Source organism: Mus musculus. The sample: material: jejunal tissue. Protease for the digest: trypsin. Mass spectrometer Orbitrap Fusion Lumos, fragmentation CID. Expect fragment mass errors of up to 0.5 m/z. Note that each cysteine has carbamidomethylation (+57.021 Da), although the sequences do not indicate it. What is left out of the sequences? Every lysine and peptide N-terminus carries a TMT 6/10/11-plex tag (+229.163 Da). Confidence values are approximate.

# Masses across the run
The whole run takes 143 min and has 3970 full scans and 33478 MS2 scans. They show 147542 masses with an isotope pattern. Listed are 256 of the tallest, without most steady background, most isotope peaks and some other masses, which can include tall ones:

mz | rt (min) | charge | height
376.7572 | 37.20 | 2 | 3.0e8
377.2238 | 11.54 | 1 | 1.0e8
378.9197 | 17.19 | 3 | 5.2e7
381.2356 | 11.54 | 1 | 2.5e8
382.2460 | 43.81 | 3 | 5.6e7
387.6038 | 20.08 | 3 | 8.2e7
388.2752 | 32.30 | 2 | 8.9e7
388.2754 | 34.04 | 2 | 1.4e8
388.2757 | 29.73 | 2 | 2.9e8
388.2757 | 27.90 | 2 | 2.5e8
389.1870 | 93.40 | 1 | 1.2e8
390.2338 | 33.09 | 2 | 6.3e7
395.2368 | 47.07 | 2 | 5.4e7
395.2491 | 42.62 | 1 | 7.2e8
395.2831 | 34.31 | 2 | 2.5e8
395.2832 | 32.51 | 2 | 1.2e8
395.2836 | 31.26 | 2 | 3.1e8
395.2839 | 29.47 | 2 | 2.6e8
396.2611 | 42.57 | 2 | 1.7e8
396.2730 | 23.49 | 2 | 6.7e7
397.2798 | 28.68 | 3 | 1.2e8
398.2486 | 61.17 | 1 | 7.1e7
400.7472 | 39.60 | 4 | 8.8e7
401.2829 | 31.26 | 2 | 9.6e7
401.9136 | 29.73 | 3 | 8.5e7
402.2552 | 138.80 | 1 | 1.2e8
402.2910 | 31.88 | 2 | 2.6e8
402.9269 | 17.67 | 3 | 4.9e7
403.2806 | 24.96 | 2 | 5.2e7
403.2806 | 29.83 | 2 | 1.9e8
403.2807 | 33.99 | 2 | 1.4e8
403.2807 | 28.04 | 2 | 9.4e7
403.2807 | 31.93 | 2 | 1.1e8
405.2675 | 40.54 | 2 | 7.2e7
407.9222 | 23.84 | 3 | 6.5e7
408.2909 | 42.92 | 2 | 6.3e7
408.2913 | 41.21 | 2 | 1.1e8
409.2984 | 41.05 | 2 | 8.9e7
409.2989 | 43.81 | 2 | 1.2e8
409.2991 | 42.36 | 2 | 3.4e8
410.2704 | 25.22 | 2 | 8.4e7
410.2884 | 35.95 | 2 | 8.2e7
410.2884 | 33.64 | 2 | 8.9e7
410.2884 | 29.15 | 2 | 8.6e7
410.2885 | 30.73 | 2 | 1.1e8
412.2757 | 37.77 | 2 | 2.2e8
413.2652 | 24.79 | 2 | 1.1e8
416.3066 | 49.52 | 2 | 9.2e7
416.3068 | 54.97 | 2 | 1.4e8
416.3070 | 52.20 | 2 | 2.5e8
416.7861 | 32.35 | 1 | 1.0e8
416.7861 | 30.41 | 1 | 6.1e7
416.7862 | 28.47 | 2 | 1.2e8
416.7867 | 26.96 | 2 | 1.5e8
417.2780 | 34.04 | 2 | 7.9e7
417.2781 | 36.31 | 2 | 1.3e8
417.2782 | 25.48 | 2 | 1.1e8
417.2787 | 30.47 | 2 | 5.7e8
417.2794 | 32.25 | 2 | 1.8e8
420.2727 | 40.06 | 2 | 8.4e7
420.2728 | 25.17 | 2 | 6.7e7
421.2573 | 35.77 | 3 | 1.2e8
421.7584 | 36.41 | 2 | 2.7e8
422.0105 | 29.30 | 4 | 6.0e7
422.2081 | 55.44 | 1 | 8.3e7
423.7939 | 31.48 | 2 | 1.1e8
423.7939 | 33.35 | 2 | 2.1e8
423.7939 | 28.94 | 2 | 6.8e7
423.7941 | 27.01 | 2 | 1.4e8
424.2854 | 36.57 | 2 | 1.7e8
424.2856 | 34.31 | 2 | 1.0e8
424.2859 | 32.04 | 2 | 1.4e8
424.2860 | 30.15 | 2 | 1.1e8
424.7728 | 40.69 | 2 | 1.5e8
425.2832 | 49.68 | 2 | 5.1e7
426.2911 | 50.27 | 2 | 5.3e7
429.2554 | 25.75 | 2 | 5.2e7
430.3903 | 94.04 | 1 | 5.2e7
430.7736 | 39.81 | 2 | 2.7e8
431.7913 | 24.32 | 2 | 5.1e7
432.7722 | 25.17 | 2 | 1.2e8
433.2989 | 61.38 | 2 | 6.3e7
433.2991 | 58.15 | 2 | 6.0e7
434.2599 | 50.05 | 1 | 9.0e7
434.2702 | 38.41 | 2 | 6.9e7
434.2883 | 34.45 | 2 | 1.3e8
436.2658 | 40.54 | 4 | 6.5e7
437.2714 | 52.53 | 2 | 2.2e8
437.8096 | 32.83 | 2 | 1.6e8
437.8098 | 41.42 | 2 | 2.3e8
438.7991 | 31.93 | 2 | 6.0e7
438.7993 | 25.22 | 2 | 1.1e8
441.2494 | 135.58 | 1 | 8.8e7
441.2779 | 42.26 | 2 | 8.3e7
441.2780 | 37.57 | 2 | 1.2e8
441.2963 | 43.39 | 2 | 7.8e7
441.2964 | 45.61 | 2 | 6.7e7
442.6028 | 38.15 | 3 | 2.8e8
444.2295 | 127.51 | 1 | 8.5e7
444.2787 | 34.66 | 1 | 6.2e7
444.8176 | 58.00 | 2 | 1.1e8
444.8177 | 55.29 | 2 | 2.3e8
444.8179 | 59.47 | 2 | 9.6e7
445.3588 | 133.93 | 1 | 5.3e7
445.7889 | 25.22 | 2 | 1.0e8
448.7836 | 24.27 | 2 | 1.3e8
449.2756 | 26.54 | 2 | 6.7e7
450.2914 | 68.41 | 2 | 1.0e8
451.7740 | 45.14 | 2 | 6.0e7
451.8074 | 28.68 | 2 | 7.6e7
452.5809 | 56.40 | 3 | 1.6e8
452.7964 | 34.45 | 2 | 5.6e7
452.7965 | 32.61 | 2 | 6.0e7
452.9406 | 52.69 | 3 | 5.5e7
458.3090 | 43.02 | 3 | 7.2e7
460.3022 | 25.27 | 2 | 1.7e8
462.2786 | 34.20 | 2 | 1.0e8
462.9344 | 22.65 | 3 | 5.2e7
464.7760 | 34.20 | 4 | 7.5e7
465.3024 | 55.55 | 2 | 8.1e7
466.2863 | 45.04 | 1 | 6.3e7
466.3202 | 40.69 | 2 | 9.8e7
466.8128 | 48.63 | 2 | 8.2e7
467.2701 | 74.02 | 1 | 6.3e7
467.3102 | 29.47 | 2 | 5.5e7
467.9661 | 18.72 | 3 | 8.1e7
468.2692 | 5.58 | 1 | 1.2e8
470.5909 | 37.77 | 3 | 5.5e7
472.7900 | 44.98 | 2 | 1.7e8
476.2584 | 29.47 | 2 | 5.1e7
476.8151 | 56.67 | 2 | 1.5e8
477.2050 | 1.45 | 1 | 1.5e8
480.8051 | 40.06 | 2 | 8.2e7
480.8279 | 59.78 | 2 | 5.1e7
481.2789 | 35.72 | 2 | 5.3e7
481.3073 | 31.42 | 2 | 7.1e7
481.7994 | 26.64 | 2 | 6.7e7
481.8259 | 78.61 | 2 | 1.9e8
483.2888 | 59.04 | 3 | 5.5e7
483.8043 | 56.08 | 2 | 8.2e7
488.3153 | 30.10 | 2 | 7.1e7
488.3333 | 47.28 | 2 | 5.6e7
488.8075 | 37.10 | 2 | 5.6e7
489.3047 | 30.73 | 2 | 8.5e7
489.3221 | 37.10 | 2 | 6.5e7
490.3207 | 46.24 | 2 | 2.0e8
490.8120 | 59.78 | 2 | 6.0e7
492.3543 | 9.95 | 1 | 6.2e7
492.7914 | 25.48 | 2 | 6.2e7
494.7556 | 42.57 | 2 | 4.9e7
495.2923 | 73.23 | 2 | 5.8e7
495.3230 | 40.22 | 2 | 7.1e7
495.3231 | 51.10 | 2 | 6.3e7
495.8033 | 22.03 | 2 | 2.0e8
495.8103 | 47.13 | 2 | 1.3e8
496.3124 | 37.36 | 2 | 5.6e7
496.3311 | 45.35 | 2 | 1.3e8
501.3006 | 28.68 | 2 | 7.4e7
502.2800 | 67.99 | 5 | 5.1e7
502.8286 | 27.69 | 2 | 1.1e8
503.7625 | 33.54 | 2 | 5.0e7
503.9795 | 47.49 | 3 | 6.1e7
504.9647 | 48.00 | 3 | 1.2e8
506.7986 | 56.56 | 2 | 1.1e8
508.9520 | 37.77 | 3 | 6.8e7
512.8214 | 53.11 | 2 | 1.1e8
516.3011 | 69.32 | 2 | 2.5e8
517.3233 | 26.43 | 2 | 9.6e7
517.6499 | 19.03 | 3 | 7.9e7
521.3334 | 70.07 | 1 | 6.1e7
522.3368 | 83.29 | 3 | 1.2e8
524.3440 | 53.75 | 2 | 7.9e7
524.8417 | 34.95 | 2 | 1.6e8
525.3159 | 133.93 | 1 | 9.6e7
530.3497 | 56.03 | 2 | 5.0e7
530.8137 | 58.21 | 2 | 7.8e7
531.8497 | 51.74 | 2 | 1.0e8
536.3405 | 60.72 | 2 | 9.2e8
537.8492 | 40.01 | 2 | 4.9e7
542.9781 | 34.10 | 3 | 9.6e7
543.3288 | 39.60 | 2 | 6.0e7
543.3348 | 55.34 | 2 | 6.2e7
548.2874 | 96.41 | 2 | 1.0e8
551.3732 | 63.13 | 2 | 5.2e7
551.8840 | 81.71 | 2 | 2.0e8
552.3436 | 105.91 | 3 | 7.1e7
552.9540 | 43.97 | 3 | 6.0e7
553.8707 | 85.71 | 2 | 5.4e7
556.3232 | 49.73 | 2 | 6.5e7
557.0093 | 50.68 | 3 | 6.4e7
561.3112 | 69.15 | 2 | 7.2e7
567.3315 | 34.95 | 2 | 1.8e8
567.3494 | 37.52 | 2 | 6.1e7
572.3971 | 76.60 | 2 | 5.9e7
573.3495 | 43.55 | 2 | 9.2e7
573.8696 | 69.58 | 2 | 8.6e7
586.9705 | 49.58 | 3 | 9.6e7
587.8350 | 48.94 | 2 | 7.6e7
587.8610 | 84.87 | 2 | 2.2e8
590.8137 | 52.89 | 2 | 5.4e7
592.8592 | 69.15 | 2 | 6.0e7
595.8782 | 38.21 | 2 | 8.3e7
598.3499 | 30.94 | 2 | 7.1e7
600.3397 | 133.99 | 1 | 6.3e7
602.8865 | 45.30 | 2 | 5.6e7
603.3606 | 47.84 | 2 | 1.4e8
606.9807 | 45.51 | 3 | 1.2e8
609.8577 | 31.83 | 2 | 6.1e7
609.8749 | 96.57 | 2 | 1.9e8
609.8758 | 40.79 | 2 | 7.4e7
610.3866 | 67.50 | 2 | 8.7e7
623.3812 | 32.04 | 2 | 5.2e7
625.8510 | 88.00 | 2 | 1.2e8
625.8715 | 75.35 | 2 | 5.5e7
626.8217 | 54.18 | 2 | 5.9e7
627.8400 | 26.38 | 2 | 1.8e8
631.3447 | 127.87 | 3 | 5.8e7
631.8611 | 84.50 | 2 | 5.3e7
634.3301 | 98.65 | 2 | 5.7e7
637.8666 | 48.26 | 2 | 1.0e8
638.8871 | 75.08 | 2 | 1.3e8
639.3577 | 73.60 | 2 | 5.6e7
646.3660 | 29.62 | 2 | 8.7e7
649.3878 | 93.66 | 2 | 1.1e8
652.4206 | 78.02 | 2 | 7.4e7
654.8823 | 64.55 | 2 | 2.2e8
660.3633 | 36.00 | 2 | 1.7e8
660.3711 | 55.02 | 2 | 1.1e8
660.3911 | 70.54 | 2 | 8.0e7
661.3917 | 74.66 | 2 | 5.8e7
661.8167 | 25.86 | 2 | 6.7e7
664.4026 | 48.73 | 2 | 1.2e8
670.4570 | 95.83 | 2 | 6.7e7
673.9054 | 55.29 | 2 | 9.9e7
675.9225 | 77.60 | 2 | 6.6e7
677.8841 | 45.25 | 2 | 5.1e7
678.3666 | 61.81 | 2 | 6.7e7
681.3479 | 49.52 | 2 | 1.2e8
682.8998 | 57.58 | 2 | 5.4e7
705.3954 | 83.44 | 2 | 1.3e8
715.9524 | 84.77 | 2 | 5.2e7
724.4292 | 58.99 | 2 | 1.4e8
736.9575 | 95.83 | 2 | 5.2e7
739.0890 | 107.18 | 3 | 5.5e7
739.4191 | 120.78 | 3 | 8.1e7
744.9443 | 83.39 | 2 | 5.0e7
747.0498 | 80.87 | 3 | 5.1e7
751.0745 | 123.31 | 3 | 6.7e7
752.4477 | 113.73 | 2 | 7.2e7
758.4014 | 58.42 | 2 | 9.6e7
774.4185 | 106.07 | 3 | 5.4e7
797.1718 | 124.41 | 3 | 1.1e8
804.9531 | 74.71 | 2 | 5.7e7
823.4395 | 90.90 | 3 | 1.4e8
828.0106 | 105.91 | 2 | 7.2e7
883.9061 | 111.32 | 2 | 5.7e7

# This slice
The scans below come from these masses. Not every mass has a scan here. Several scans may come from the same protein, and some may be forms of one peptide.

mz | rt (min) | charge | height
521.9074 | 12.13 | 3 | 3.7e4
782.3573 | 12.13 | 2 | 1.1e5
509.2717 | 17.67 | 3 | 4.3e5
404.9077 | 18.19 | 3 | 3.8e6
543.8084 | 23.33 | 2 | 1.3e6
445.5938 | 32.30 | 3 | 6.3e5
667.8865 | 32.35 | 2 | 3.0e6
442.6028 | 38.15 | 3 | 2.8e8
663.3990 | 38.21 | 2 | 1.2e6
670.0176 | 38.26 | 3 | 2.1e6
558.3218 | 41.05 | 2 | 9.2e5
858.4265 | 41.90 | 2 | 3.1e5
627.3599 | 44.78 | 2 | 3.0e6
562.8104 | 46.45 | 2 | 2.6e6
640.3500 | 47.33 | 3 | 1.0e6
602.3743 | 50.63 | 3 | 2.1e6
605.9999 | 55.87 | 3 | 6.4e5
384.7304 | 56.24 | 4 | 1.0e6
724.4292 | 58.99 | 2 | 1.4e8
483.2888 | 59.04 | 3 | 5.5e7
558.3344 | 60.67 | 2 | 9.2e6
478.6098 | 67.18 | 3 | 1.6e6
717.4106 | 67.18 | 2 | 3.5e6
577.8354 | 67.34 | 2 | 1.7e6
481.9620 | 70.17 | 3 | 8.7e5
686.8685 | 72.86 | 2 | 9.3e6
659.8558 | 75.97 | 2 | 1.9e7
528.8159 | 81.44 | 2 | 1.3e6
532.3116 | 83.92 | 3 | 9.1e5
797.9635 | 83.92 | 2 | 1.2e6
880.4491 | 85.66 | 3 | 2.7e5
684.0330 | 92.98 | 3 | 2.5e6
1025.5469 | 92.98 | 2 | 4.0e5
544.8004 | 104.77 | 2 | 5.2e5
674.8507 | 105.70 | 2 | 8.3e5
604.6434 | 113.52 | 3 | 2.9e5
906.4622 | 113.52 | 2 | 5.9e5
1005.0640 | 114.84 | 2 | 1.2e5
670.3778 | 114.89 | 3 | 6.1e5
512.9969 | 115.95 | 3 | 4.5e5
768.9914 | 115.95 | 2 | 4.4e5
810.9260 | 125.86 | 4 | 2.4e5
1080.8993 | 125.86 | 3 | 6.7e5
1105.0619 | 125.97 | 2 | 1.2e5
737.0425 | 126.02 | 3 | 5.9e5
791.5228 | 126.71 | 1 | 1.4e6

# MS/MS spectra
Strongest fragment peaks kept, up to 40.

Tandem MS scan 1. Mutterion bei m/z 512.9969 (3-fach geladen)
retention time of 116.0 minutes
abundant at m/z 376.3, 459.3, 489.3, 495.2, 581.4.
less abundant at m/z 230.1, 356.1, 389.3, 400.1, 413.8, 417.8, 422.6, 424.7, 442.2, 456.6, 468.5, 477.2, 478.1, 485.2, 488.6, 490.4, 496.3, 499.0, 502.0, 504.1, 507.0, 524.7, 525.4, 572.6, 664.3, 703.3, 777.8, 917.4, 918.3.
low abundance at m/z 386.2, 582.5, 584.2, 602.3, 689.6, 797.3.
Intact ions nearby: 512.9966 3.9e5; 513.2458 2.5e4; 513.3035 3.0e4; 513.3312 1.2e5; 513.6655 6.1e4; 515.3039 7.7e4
Interpretation: SALYLASLIK
ID confidence: 99%
Fragment annotation: 376.3 is y1; 489.3 is y2; 689.6 is y4; 664.3 is b4; 389.3 is b5++; 424.7 is b6++; 468.5 is b7++; 524.7 is b8++; 581.4 is b9++; 459.3 is b7-H2O++; 507.0 is parent-H2O+++; 490.4 is y2 13C

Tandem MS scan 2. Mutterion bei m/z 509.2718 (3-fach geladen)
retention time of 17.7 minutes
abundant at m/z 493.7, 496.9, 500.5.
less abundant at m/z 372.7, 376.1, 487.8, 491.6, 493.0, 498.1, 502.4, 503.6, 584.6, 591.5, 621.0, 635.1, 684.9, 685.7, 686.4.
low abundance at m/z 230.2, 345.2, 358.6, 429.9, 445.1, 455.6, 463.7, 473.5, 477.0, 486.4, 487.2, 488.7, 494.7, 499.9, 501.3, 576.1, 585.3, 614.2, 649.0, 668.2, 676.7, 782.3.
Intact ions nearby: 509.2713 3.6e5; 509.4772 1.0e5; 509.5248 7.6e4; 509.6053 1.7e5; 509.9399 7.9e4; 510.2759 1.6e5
Interpretation: DRNENYEK
ID confidence: 65%
Fragment annotation: 376.1 is y1; 668.2 is y3; 782.3 is y4; 591.5 is y7++; 345.2 is b1; 372.7 is b4++; 429.9 is b5++; 502.4 is b6-H2O++; 503.6 is parent-H2O+++

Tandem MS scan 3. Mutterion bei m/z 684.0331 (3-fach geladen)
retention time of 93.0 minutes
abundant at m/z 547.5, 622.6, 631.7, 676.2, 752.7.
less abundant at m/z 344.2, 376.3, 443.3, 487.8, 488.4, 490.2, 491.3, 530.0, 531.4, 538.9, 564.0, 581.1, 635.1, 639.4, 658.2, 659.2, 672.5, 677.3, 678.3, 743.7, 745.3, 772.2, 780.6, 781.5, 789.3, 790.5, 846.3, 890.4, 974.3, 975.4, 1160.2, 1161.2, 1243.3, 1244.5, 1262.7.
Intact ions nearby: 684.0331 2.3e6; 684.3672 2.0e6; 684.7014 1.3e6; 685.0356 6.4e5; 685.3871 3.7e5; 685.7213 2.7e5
Interpretation: DGTELTGAWTIEGNK
ID confidence: 99%
Fragment annotation: 376.3 is y1; 490.2 is y2; 676.2 is y4; 789.3 is y5; 890.4 is y6; 538.9 is y7++; 745.3 is b5; 846.3 is b6; 974.3 is b8; 487.8 is b8++; 581.1 is b9++; 631.7 is b10++; 752.7 is b12++; 658.2 is y4-H2O; 659.2 is y4-NH3; 443.3 is b7-H2O++; 743.7 is b12-H2O++ or b12-NH3++; 491.3 is y2 13C; 790.5 is y5 13C; 975.4 is b8 13C

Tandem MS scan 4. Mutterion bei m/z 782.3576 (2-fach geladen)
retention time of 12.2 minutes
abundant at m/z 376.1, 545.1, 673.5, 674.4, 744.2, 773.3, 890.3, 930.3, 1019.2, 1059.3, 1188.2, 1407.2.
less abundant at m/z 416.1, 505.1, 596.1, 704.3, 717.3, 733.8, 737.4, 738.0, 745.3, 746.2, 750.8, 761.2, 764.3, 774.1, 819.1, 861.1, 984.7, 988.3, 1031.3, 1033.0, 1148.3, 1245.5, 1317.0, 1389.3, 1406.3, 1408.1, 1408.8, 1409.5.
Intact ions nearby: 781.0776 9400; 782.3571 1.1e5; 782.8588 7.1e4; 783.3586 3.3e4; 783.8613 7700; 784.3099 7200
Interpretation: GEEEAGQEEGGSR
ID confidence: 99%
Fragment annotation: 376.1 is y4; 505.1 is y5; 890.3 is y9; 1019.2 is y10; 1148.3 is y11; 416.1 is b2; 545.1 is b3; 745.3 is b5; 930.3 is b7; 1059.3 is b8; 1245.5 is b10; 717.3 is a5; 773.3 is parent-H2O++; 746.2 is b5 13C

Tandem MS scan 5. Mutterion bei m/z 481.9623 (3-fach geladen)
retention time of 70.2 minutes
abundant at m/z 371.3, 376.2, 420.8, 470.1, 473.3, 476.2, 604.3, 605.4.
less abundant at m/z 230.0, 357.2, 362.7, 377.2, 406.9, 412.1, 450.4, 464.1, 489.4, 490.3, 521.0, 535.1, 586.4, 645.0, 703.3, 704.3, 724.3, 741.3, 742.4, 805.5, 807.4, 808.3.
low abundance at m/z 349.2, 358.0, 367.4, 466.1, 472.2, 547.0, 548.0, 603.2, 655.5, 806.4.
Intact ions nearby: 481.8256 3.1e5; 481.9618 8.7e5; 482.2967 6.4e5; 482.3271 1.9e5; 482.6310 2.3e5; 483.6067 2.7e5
Interpretation: IFNHVDIK
ID confidence: 99%
Fragment annotation: 376.2 is y1; 489.4 is y2; 703.3 is y4; 741.3 is b4; 371.3 is b4++; 535.1 is b7++; 724.3 is b4-NH3; 420.8 is y5++ or b5++; 586.4 is b3-H2O or y3-H2O; 604.3 is y3 or b3; 476.2 is parent-H2O+++; 704.3 is y4 13C; 742.4 is b4 13C

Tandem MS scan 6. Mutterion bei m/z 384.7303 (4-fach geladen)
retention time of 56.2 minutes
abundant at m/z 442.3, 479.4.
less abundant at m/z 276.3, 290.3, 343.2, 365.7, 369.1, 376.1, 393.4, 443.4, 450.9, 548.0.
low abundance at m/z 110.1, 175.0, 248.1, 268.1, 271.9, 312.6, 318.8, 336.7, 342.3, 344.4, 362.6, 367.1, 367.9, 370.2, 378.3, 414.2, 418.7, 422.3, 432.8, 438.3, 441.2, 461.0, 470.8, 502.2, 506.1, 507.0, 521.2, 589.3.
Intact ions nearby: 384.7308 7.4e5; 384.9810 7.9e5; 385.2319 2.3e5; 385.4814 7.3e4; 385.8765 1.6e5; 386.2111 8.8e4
Interpretation: LVHGDIFRPPR
ID confidence: 99%
Fragment annotation: 369.1 is y3; 336.7 is y5++; 393.4 is y6++; 450.9 is y7++; 479.4 is y8++; 548.0 is y9++; 365.7 is y9+++; 343.2 is b1; 442.3 is b2; 290.3 is b3++; 318.8 is b4++; 376.1 is b5++; 432.8 is b6++; 110.1 is immonium H; 443.4 is b2 13C

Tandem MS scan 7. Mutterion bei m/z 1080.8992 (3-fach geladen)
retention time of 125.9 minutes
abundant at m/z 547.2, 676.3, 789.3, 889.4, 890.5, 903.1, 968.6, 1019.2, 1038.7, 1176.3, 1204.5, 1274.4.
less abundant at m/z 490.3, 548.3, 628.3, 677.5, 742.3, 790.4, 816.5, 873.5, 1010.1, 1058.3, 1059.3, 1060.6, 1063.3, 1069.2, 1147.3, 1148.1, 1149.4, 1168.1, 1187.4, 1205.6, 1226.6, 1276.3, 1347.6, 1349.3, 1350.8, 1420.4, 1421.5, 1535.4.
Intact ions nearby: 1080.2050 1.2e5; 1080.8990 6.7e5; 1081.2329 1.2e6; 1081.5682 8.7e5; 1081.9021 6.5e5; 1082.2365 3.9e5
Relative to scan 3, this peptide measures about 1190.60 Da heavier. The peaks in common include scan 3's y2, y4, y5 and y6. Moved by the same mass, divided by the ion's charge: that scan's b10++ to 1226.6 (b21++ here).
Interpretation: ELGVNFPYSLADGTELTGAWTIEGNK
ID confidence: 99%
Fragment annotation: 490.3 is y2; 547.2 is y3; 676.3 is y4; 789.3 is y5; 890.5 is y6; 1147.3 is y8; 1204.5 is y9; 628.3 is b4; 742.3 is b5; 889.4 is b6; 1149.4 is b8; 968.6 is b16++; 1019.2 is b17++; 1226.6 is b21++; 1058.3 is y7-H2O; 1187.4 is y9-NH3; 903.1 is b15-H2O++; 1010.1 is b17-H2O++; 1038.7 is b18-H2O++; 1274.4 is b22-H2O++; 1176.3 is y20++ or b20++; 1347.6 is b23++ or y23-H2O++; 548.3 is y3 13C; 677.5 is y4 13C; 790.4 is y5 13C; 1205.6 is y9 13C

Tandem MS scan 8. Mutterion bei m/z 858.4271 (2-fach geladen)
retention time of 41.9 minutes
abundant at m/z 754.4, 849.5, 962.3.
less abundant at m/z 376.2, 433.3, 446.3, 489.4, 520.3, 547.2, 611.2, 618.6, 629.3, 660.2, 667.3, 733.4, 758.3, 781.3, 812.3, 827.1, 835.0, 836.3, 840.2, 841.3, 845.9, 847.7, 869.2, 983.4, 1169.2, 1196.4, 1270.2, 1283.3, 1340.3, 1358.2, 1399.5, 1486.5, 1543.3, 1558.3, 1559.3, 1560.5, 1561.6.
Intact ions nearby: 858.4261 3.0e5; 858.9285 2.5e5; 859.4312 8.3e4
Interpretation: SETGENDSFSGK
ID confidence: 99%
Fragment annotation: 376.2 is y1; 433.3 is y2; 520.3 is y3; 667.3 is y4; 754.4 is y5; 869.2 is y6; 983.4 is y7; 1169.2 is y9; 1270.2 is y10; 1399.5 is y11; 446.3 is b2; 547.2 is b3; 733.4 is b5; 962.3 is b7; 1196.4 is b9; 1283.3 is b10; 1340.3 is b11; 849.5 is parent-H2O++

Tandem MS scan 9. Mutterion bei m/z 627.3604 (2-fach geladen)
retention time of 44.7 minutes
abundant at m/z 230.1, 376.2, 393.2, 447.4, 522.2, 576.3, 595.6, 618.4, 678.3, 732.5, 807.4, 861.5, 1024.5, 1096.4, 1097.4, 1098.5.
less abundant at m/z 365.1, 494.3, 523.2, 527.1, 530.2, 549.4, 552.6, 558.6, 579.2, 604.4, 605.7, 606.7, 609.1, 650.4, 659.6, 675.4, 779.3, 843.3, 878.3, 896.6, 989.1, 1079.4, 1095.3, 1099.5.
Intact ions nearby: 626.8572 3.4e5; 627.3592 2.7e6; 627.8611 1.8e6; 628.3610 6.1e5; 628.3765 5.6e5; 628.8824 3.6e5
Interpretation: YEGVEAK
ID confidence: 99%
Fragment annotation: 376.2 is y1; 447.4 is y2; 576.3 is y3; 675.4 is y4; 732.5 is y5; 861.5 is y6; 393.2 is b1; 522.2 is b2; 579.2 is b3; 678.3 is b4; 807.4 is b5; 878.3 is b6; 365.1 is a1; 494.3 is a2; 779.3 is a5; 618.4 is parent-H2O++; 523.2 is b2 13C

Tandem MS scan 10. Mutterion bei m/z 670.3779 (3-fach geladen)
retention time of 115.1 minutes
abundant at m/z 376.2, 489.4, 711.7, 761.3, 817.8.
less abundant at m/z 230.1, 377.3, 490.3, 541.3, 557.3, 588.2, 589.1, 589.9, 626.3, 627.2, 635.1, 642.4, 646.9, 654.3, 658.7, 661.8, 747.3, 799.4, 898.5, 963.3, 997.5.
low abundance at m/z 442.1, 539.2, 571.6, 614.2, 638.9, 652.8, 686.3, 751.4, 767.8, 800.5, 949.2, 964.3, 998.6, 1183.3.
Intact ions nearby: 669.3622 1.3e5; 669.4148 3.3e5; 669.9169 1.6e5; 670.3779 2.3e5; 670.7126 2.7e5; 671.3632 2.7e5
Interpretation: QESYVLDLDEVIK
ID confidence: 90%
Fragment annotation: 376.2 is y1; 489.4 is y2; 588.2 is y3; 646.9 is b9++; 711.7 is b10++; 761.3 is b11++; 817.8 is b12++; 557.3 is b3-NH3; 377.3 is y1 13C; 490.3 is y2 13C

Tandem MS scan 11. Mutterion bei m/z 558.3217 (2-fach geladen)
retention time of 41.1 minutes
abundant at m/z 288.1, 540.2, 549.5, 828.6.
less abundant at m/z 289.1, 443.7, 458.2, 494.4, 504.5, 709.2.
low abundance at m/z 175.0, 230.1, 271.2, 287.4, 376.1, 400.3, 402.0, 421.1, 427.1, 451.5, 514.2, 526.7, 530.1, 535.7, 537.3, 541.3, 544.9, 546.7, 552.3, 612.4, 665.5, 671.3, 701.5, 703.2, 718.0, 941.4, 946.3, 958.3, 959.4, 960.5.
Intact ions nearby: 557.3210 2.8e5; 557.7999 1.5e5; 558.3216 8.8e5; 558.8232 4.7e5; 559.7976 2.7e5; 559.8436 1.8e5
Interpretation: GQDAGGLLR
ID confidence: 60%
Close rivals: GGRGGGRGGR [5%]
More than one peptide fits the precursor and some of the fragments.
Fragment annotation, assuming the first: 175.0 is y1; 288.1 is y2; 458.2 is y4; 701.5 is y7; 530.1 is b3; 828.6 is b7; 941.4 is b8; 271.2 is y2-NH3; 549.5 is parent-H2O++

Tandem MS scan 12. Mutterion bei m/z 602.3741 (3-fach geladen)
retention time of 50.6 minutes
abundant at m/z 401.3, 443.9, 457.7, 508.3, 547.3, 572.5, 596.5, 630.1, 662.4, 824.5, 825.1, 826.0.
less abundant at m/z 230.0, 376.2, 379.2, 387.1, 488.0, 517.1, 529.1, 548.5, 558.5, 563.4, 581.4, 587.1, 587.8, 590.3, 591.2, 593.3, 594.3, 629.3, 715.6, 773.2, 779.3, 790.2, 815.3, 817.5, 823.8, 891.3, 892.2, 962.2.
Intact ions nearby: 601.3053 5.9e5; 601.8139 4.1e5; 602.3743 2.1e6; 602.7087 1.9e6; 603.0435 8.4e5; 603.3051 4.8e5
Interpretation: KLTITQDGNK
ID confidence: 99%
Fragment annotation: 376.2 is y1; 547.3 is y3; 662.4 is y4; 790.2 is y5; 891.3 is y6; 401.3 is b3++; 457.7 is b4++; 508.3 is b5++; 572.5 is b6++; 630.1 is b7++; 715.6 is b9++; 563.4 is b6-H2O++; 596.5 is parent-H2O+++; 548.5 is y3 13C; 892.2 is y6 13C

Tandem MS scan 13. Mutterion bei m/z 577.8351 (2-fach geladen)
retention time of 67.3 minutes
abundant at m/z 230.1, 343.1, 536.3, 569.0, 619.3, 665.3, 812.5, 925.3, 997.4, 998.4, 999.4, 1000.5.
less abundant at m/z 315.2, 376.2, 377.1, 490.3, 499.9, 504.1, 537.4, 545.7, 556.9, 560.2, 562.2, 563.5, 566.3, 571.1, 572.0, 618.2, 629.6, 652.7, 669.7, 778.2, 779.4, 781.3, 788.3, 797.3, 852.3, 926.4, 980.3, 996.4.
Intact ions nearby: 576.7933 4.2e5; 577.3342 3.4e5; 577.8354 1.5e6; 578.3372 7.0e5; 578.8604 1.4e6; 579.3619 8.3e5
Interpretation: FLQPHQR
ID confidence: 90%
Fragment annotation: 665.3 is y5; 778.2 is y6; 490.3 is b2; 618.2 is b3; 852.3 is b5; 569.0 is parent-H2O++

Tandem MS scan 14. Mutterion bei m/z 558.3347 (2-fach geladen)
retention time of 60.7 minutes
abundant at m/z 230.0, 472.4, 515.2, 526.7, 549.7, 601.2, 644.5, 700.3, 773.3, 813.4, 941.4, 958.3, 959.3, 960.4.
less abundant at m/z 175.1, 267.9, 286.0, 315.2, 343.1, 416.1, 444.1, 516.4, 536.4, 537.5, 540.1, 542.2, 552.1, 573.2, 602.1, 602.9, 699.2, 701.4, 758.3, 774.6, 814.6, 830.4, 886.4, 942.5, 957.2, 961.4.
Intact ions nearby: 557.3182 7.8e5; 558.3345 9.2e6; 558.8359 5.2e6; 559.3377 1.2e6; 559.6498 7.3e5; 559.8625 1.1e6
Interpretation: IEEVIQR
ID confidence: 85%
Close rivals: IEEVLQR [10%]
The sequence fits with Ile and with Leu.
Fragment annotation, assuming the first: 175.1 is y1; 416.1 is y3; 515.2 is y4; 644.5 is y5; 773.3 is y6; 343.1 is b1; 601.2 is b3; 700.3 is b4; 813.4 is b5; 941.4 is b6; 286.0 is y2-NH3; 315.2 is a1; 444.1 is a2; 573.2 is a3; 549.7 is parent-H2O++; 516.4 is y4 13C; 602.1 is b3 13C; 701.4 is b4 13C; 814.6 is b5 13C; 942.5 is b6 13C

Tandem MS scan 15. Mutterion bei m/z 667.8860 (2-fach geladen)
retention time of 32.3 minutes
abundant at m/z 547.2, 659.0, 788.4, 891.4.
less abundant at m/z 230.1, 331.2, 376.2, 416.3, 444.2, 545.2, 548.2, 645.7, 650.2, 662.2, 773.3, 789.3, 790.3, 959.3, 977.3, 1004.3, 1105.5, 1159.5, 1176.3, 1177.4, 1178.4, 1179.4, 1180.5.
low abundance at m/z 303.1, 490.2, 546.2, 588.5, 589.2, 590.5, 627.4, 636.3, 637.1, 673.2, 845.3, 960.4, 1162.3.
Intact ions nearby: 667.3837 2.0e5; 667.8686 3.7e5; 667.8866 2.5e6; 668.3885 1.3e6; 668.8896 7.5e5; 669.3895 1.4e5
Relative to scan 12, this peptide measures about 470.34 Da lighter. Recurring here: that scan's y1, y3, y4, y5 and y6.
Interpretation: TITQDGNK
ID confidence: 99%
Fragment annotation: 376.2 is y1; 490.2 is y2; 547.2 is y3; 662.2 is y4; 790.3 is y5; 891.4 is y6; 1004.3 is y7; 331.2 is b1; 444.2 is b2; 545.2 is b3; 673.2 is b4; 788.4 is b5; 845.3 is b6; 959.3 is b7; 773.3 is y5-NH3; 303.1 is a1; 416.3 is a2; 659.0 is parent-H2O++; 546.2 is b3 13C; 548.2 is y3 13C; 789.3 is b5 13C; 960.4 is b7 13C

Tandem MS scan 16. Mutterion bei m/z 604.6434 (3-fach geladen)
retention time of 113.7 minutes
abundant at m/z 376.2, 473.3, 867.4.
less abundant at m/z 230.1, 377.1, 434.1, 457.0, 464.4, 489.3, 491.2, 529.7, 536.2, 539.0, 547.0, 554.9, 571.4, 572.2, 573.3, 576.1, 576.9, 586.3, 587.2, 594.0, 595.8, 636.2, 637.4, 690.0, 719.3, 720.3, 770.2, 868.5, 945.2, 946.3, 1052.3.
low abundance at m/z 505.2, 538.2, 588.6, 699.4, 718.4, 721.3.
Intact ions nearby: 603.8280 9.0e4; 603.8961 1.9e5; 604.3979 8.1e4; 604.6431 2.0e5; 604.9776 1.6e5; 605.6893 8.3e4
Interpretation: LVDYFPEFDGPQR
ID confidence: 85%
Fragment annotation: 572.2 is y5; 719.3 is y6; 945.2 is y8; 473.3 is y8++; 720.3 is b4; 867.4 is b5; 547.0 is y9++ or b7++; 721.3 is b4 13C; 868.5 is b5 13C; 946.3 is y8 13C

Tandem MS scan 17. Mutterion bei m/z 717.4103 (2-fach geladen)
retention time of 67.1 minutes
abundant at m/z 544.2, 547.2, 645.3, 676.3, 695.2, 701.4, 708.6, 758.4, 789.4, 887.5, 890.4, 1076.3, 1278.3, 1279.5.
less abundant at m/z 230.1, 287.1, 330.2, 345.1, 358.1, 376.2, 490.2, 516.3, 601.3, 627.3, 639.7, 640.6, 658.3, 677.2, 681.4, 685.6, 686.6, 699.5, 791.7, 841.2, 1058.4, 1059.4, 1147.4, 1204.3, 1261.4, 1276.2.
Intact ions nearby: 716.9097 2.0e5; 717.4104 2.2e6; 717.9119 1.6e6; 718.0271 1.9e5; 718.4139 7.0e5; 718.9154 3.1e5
Compared with scan 3, the neutral mass is about 616.27 Da lighter. The peaks in common include that scan's y1, y2, y4, y5 and y6. Shifted by that mass: scan 3's b8 to 358.1 (b2 here).
Interpretation: GAWTIEGNK
ID confidence: 99%
Fragment annotation: 376.2 is y1; 490.2 is y2; 547.2 is y3; 676.3 is y4; 789.4 is y5; 890.4 is y6; 1076.3 is y7; 1147.4 is y8; 287.1 is b1; 358.1 is b2; 544.2 is b3; 645.3 is b4; 758.4 is b5; 887.5 is b6; 1058.4 is b8; 658.3 is y4-H2O; 627.3 is b4-H2O; 330.2 is a2; 516.3 is a3; 708.6 is parent-H2O++; 677.2 is y4 13C

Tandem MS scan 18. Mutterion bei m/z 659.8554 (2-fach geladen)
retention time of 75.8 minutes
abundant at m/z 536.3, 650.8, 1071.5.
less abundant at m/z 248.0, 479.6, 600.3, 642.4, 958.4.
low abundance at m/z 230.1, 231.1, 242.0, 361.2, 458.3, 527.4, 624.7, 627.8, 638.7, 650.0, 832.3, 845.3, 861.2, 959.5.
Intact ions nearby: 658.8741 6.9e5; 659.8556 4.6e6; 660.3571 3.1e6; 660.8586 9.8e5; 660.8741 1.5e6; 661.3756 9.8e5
Interpretation: EVSGNELIQT
ID confidence: 90%
Fragment annotation: 248.0 is y2; 361.2 is y3; 845.3 is b6; 958.4 is b7; 1071.5 is b8; 230.1 is y2-H2O; 650.8 is parent-H2O++; 959.5 is b7 13C

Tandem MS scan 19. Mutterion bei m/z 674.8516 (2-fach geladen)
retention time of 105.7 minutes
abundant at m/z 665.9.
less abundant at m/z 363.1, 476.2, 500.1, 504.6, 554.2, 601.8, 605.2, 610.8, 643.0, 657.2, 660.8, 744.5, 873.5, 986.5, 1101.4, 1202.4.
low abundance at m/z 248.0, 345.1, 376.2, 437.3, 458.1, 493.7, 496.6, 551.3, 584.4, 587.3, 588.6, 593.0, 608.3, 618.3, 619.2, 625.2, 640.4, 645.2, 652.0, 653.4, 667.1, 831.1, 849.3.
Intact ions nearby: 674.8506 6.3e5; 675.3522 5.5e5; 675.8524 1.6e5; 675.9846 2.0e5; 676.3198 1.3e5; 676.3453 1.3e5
Interpretation: VGNPFELDTQ
ID confidence: 99%
Fragment annotation: 248.0 is y2; 363.1 is y3; 476.2 is y4; 605.2 is y5; 849.3 is y7; 500.1 is b3; 744.5 is b5; 873.5 is b6; 986.5 is b7; 1101.4 is b8; 1202.4 is b9; 345.1 is y3-H2O; 458.1 is y4-H2O; 587.3 is y5-H2O; 665.9 is parent-H2O++

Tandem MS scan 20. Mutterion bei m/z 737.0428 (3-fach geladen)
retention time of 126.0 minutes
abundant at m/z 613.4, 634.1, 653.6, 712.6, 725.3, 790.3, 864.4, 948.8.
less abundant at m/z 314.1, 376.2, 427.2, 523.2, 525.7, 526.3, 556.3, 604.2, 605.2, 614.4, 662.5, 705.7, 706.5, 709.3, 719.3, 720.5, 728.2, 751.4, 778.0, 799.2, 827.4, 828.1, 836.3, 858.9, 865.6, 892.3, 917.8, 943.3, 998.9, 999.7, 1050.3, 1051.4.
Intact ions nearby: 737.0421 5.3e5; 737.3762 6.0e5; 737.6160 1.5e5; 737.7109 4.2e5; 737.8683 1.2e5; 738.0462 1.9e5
Interpretation: FGAVFLWDTGSSVGEITGH
ID confidence: 99%
Fragment annotation: 314.1 is y3; 427.2 is y4; 556.3 is y5; 613.4 is y6; 799.2 is y8; 943.3 is y10; 523.2 is y11++; 604.2 is b4; 751.4 is b5; 864.4 is b6; 1050.3 is b7; 634.1 is b9++; 662.5 is b10++; 705.7 is b11++; 827.4 is b14++; 892.3 is b15++; 948.8 is b16++; 998.9 is b17++; 653.6 is b10-H2O++; 605.2 is b4 13C; 614.4 is y6 13C; 865.6 is b6 13C; 1051.4 is b7 13C

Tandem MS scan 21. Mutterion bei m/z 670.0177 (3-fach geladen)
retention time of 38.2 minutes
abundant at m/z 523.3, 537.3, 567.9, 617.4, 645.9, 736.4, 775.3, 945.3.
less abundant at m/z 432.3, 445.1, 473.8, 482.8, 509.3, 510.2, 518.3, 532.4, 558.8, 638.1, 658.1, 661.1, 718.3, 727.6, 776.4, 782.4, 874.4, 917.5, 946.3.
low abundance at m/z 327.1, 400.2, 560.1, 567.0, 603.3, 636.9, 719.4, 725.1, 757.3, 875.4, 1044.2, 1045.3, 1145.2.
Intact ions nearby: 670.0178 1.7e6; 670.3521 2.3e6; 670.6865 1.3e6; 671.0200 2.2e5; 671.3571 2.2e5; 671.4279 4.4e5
Interpretation: AVHPGGDTVAVGGTDGNVR
ID confidence: 99%
Fragment annotation: 445.1 is y4; 560.1 is y5; 661.1 is y6; 718.3 is y7; 775.3 is y8; 874.4 is y9; 945.3 is y10; 736.4 is y16++; 400.2 is b2; 537.3 is b3; 432.3 is b7++; 482.8 is b8++; 532.4 is b9++; 567.9 is b10++; 617.4 is b11++; 645.9 is b12++; 725.1 is b14++; 782.4 is b15++; 917.5 is b18++; 757.3 is y8-H2O; 558.8 is b10-H2O++; 636.9 is b12-H2O++; 509.3 is a3; 719.4 is y7 13C; 776.4 is y8 13C; 875.4 is y9 13C; 946.3 is y10 13C

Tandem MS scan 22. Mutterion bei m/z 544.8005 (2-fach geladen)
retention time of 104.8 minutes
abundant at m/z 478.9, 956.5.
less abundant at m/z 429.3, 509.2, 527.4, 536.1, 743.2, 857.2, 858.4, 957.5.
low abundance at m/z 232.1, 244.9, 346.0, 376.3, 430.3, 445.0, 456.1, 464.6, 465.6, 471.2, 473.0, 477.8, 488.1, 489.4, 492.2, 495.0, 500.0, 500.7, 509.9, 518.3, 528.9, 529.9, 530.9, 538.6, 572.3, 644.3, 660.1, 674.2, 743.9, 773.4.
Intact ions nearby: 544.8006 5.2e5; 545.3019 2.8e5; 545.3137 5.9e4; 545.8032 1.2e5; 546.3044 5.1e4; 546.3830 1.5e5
Interpretation: IWDVNVN
ID confidence: 98%
Fragment annotation: 232.1 is y2; 346.0 is y3; 445.0 is y4; 743.2 is b4; 857.2 is b5; 956.5 is b6; 858.4 is b5 13C; 957.5 is b6 13C

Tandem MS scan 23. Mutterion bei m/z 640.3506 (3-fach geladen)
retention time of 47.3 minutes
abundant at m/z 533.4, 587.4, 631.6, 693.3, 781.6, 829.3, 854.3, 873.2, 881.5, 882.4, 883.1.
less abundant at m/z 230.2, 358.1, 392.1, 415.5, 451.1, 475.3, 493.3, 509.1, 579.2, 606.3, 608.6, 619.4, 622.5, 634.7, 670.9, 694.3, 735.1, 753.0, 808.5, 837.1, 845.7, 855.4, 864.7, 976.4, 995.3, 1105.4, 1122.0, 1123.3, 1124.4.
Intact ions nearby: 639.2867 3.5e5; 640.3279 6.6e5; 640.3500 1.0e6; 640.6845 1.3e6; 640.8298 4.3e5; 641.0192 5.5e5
Interpretation: QGPQVDKEQFER
ID confidence: 99%
Fragment annotation: 451.1 is y3; 579.2 is y4; 533.4 is y6++; 753.0 is y10++; 781.6 is y11++; 358.1 is b1; 415.5 is b2; 854.3 is b6; 606.3 is b7++; 670.9 is b8++; 735.1 is b9++; 808.5 is b10++; 873.2 is b11++; 622.5 is b4-H2O; 634.7 is parent-H2O+++; 855.4 is b6 13C

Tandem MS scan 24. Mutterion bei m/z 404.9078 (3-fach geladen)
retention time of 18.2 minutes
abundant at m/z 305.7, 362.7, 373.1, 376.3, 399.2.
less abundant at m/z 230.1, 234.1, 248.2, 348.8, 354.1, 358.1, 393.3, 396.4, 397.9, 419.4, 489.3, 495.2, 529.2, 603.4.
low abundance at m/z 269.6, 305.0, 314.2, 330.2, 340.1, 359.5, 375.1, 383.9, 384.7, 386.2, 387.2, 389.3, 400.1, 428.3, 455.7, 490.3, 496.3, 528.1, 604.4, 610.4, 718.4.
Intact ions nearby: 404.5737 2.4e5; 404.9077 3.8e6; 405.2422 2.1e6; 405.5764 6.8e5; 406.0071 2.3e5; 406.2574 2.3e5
Interpretation: GAHDNLK
ID confidence: 99%
Fragment annotation: 376.3 is y1; 489.3 is y2; 603.4 is y3; 718.4 is y4; 495.2 is b3; 248.2 is b3++; 610.4 is b4; 305.7 is b4++; 362.7 is b5++; 330.2 is a2; 419.4 is b6++ or y5-H2O++; 399.2 is parent-H2O+++; 490.3 is y2 13C; 496.3 is b3 13C; 604.4 is y3 13C

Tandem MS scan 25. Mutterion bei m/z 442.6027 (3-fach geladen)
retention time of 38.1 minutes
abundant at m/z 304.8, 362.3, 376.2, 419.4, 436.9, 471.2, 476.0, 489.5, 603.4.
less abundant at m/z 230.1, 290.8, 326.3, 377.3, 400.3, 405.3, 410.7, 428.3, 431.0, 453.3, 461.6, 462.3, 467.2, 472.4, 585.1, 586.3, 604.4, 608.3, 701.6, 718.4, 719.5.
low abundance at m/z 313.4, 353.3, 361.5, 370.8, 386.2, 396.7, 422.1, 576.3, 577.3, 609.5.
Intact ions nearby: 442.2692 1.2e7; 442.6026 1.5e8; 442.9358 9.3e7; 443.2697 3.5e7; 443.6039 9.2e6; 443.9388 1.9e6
Relative to scan 24, the neutral mass is about 113.08 Da heavier. Shared peaks include scan 24's y1, y2, y3 and y4. Shifted by that mass, divided by the ion's charge: scan 24's b3 to 608.3 (b4 here), b3++ to 304.8 (b4++ here), b4++ to 362.3 (b5++ here), b5++ to 419.4 (b6++ here).
Interpretation: LGAHDNLK
ID confidence: 99%
Fragment annotation: 376.2 is y1; 489.5 is y2; 603.4 is y3; 718.4 is y4; 428.3 is y5++; 400.3 is b2; 471.2 is b3; 608.3 is b4; 304.8 is b4++; 362.3 is b5++; 419.4 is b6++; 476.0 is b7++; 453.3 is b3-H2O; 410.7 is b6-NH3++ or b6-H2O++; 436.9 is parent-H2O+++; 377.3 is y1 13C; 604.4 is y3 13C; 609.5 is b4 13C; 719.5 is y4 13C

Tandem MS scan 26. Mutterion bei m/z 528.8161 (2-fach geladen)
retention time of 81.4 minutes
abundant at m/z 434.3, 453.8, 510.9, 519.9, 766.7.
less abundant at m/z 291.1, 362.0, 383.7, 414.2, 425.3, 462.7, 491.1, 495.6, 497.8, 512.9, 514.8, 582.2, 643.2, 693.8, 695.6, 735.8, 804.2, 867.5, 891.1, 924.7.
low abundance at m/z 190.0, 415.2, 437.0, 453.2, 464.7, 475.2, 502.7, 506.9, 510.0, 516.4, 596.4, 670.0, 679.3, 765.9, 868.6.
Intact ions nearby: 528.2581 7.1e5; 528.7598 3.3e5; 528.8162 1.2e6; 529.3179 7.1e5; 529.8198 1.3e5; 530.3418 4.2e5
Interpretation: LAPALATGN
ID confidence: 99%
Fragment annotation: 190.0 is y2; 291.1 is y3; 362.0 is y4; 475.2 is y5; 643.2 is y7; 414.2 is b2; 582.2 is b4; 695.6 is b5; 766.7 is b6; 867.5 is b7; 924.7 is b8; 519.9 is parent-H2O++; 868.6 is b7 13C

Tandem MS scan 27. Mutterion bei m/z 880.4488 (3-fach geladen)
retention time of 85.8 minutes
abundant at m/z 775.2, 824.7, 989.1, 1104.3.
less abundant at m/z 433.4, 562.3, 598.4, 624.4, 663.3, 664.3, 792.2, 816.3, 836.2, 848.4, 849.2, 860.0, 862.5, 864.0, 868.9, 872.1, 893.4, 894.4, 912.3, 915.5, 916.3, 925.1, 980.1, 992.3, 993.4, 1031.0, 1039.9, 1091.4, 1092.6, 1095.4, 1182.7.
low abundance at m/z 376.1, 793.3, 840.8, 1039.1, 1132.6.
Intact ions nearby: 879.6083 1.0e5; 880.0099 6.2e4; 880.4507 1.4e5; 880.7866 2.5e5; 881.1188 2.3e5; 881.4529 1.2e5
Interpretation: RPDFSETGQWDVVTETEGK
ID confidence: 99%
Fragment annotation: 376.1 is y1; 433.4 is y2; 562.3 is y3; 663.3 is y4; 792.2 is y5; 893.4 is y6; 992.3 is y7; 1091.4 is y8; 598.4 is b3; 624.4 is b9++; 775.2 is b11++; 824.7 is b12++; 989.1 is b15++; 1039.9 is b16++; 1104.3 is b17++; 1132.6 is b18++; 915.5 is b14-H2O++; 980.1 is b15-H2O++; 664.3 is y4 13C; 793.3 is y5 13C; 894.4 is y6 13C; 993.4 is y7 13C; 1092.6 is y8 13C

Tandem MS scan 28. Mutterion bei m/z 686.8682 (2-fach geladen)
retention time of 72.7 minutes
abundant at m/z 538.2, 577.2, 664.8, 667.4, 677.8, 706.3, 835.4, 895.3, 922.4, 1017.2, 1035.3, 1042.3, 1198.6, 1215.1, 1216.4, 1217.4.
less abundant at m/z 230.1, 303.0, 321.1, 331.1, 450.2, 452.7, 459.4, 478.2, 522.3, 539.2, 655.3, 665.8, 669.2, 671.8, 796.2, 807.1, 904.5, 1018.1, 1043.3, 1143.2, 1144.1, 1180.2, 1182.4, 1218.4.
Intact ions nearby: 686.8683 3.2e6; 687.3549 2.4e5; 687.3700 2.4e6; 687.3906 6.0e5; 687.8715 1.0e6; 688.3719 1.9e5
Interpretation: TFVEESIYR
ID confidence: 99%
Fragment annotation: 538.2 is y4; 667.4 is y5; 796.2 is y6; 895.3 is y7; 1042.3 is y8; 331.1 is b1; 478.2 is b2; 577.2 is b3; 706.3 is b4; 835.4 is b5; 922.4 is b6; 1198.6 is b8; 321.1 is y2-NH3; 904.5 is b6-H2O; 303.0 is a1; 450.2 is a2; 677.8 is parent-H2O++; 539.2 is y4 13C; 1043.3 is y8 13C

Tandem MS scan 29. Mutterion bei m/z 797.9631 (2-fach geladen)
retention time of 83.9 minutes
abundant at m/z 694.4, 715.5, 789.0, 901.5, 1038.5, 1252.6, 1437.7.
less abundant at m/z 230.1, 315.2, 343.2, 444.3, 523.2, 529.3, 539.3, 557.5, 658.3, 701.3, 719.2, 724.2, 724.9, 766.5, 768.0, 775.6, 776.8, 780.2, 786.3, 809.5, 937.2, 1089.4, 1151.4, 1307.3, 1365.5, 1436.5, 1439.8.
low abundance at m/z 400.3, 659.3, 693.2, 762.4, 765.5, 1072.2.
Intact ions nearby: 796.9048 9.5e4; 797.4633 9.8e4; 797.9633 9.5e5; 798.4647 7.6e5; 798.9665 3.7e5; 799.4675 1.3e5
Interpretation: LTITQDGNKF
ID confidence: 99%
Fragment annotation: 523.2 is y2; 694.4 is y4; 809.5 is y5; 937.2 is y6; 1038.5 is y7; 1151.4 is y8; 1252.6 is y9; 343.2 is b1; 444.3 is b2; 557.5 is b3; 658.3 is b4; 786.3 is b5; 901.5 is b6; 715.5 is b9++; 539.3 is b3-H2O; 315.2 is a1; 529.3 is a3; 789.0 is parent-H2O++; 659.3 is b4 13C

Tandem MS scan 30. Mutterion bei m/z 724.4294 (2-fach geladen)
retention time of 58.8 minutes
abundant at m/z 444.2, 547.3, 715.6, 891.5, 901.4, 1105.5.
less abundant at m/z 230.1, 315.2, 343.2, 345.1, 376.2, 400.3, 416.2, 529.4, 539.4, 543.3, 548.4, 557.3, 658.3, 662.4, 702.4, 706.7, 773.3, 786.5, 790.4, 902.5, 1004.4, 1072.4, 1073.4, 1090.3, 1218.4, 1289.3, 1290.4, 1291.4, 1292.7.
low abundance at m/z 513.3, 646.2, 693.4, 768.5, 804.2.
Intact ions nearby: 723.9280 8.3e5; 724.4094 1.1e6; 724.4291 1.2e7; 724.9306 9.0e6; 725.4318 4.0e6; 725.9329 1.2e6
Against scan 15, this peptide measures about 113.09 Da heavier. Recurring here: that scan's y1, y3, y4, y5, y6 and y7. Moved by the same mass: that scan's b1 to 444.2 (b2 here), b2 to 557.3 (b3 here), b3 to 658.3 (b4 here), b4 to 786.5 (b5 here), b5 to 901.4 (b6 here).
Interpretation: LTITQDGNK
ID confidence: 99%
Fragment annotation: 376.2 is y1; 547.3 is y3; 662.4 is y4; 790.4 is y5; 891.5 is y6; 1004.4 is y7; 1105.5 is y8; 343.2 is b1; 444.2 is b2; 557.3 is b3; 658.3 is b4; 786.5 is b5; 901.4 is b6; 1072.4 is b8; 773.3 is y5-NH3; 539.4 is b3-H2O; 768.5 is b5-H2O; 315.2 is a1; 416.2 is a2; 529.4 is a3; 715.6 is parent-H2O++; 548.4 is y3 13C; 902.5 is b6 13C

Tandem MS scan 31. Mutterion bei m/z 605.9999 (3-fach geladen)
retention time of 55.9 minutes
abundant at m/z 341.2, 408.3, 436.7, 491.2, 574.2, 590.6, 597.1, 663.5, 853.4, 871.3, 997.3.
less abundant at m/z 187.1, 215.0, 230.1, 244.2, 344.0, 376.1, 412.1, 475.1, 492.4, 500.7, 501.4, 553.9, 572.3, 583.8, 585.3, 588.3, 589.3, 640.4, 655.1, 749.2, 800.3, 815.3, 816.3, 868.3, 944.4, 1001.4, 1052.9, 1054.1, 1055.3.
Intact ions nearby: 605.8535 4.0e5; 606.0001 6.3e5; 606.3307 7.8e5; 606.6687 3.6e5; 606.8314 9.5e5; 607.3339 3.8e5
Interpretation: ELDTQQGPQVDK
ID confidence: 99%
Fragment annotation: 376.1 is y1; 491.2 is y2; 815.3 is y5; 408.3 is y5++; 436.7 is y6++; 500.7 is y7++; 816.3 is b5; 944.4 is b6; 1001.4 is b7; 501.4 is b7++; 663.5 is b10++; 572.3 is y3-H2O; 492.4 is y2 13C

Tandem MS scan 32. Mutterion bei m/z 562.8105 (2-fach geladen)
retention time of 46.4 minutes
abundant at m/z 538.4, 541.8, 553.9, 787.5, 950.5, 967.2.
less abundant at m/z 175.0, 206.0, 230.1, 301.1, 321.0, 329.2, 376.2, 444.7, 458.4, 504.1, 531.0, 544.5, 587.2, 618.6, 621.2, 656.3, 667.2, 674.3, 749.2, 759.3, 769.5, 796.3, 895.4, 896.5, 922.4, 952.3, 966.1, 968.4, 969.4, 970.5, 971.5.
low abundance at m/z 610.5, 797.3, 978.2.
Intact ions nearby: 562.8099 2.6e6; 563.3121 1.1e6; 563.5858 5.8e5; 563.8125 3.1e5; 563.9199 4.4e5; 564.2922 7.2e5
Compared with scan 28, this peptide measures about 248.12 Da lighter. The peaks in common include that scan's y4, y5 and y6. Shifted by that mass: scan 28's b3 to 329.2 (b1 here), b4 to 458.4 (b2 here), b5 to 587.2 (b3 here), b6 to 674.3 (b4 here), b8 to 950.5 (b6 here).
Interpretation: VEESIYR
ID confidence: 99%
Fragment annotation: 175.0 is y1; 538.4 is y4; 667.2 is y5; 796.3 is y6; 329.2 is b1; 458.4 is b2; 587.2 is b3; 674.3 is b4; 787.5 is b5; 950.5 is b6; 321.0 is y2-NH3; 656.3 is b4-H2O; 769.5 is b5-H2O; 301.1 is a1; 759.3 is a5; 922.4 is a6; 553.9 is parent-H2O++; 797.3 is y6 13C

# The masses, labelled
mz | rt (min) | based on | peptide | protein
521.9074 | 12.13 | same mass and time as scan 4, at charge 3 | GEEEAGQEEGGSR | Huwe1
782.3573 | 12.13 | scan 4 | GEEEAGQEEGGSR | Huwe1
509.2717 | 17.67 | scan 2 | DRNENYEK (uncertain) | Fabp2, if the peptide is right
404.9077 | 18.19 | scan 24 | GAHDNLK | Fabp2
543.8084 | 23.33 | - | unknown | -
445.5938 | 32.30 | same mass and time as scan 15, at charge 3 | TITQDGNK | Fabp2
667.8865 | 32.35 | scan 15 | TITQDGNK | Fabp2
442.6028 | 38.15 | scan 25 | LGAHDNLK | Fabp2
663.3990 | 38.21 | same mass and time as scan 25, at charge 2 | LGAHDNLK | Fabp2
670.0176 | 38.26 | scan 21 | AVHPGGDTVAVGGTDGNVR | Wdr1
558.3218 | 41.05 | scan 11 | GQDAGGLLR (uncertain) | Huwe1, if the peptide is right
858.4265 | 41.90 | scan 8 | SETGENDSFSGK | Wdr1
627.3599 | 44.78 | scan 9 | YEGVEAK | Fabp2
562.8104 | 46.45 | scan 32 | VEESIYR | Aldh1b1
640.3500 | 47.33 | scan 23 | QGPQVDKEQFER | Aldh1b1
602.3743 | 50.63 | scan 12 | KLTITQDGNK | Fabp2
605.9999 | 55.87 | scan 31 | ELDTQQGPQVDK | Aldh1b1
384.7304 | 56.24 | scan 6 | LVHGDIFRPPR | Tm9sf2
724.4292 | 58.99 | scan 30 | LTITQDGNK | Fabp2
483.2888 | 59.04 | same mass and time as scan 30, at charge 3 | LTITQDGNK | Fabp2
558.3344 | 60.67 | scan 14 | IEEVIQR | Aldh1b1 (or a close relative)
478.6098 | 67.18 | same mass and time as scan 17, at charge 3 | GAWTIEGNK | Fabp2
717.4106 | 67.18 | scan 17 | GAWTIEGNK | Fabp2
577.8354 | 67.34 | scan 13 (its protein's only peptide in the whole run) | FLQPHQR | Sdad1 (rests on one peptide)
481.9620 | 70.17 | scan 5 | IFNHVDIK | Tm9sf2
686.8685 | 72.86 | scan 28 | TFVEESIYR | Aldh1b1
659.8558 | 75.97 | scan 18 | EVSGNELIQT | Fabp2
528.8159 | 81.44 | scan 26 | LAPALATGN | Aldh1b1
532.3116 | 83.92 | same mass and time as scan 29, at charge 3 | LTITQDGNKF | Fabp2
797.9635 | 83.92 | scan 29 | LTITQDGNKF | Fabp2
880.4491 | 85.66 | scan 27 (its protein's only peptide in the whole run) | RPDFSETGQWDVVTETEGK | Fmo4 (rests on one peptide)
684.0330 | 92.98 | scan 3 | DGTELTGAWTIEGNK | Fabp2
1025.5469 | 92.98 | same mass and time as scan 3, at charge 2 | DGTELTGAWTIEGNK | Fabp2
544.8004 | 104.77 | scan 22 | IWDVNVN | Wdr1
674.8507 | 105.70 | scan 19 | VGNPFELDTQ | Aldh1b1
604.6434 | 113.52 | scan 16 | LVDYFPEFDGPQR | Gna11
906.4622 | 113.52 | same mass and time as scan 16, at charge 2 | LVDYFPEFDGPQR | Gna11
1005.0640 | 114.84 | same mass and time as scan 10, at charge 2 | QESYVLDLDEVIK | Aldh1b1
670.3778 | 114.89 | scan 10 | QESYVLDLDEVIK | Aldh1b1
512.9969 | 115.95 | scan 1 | SALYLASLIK | Aldh1b1
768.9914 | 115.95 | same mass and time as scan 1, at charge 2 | SALYLASLIK | Aldh1b1
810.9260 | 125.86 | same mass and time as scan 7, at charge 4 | ELGVNFPYSLADGTELTGAWTIEGNK | Fabp2
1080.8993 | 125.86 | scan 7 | ELGVNFPYSLADGTELTGAWTIEGNK | Fabp2
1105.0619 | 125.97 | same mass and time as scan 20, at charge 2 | FGAVFLWDTGSSVGEITGH | Wdr1
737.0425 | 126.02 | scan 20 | FGAVFLWDTGSSVGEITGH | Wdr1
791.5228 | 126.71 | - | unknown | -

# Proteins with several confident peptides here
- Scans 1, 10, 14, 19, 23, 26, 28, 31 and 32: 9 peptides of Aldehyde dehydrogenase X, mitochondrial (Aldh1b1, Q9CZS1). These scans cover residues 134-146, 198-206, 219-228, 327-335, 350-371 and 432-438 of its 519 residues. 1 of the peptides could also come from a close relative.
- Scans 3, 7, 9, 12, 15, 17, 18, 24, 25, 29 and 30: 11 peptides of Fatty acid-binding protein, intestinal (Fabp2, P55050). These scans cover residues 31-48, 64-89, 108-117 and 120-126 of its 132 residues. Scan 2 may belong here too.
- Scans 5 and 6: 2 peptides of Transmembrane 9 superfamily member 2 (Tm9sf2, P58021). These scans cover residues 207-214 and 349-359 of its 662 residues.
- Scans 8, 20, 21 and 22: 4 peptides of WD repeat-containing protein 1 (Wdr1, O88342). These scans cover residues 127-145, 260-266, 351-362 and 452-470 of its 606 residues.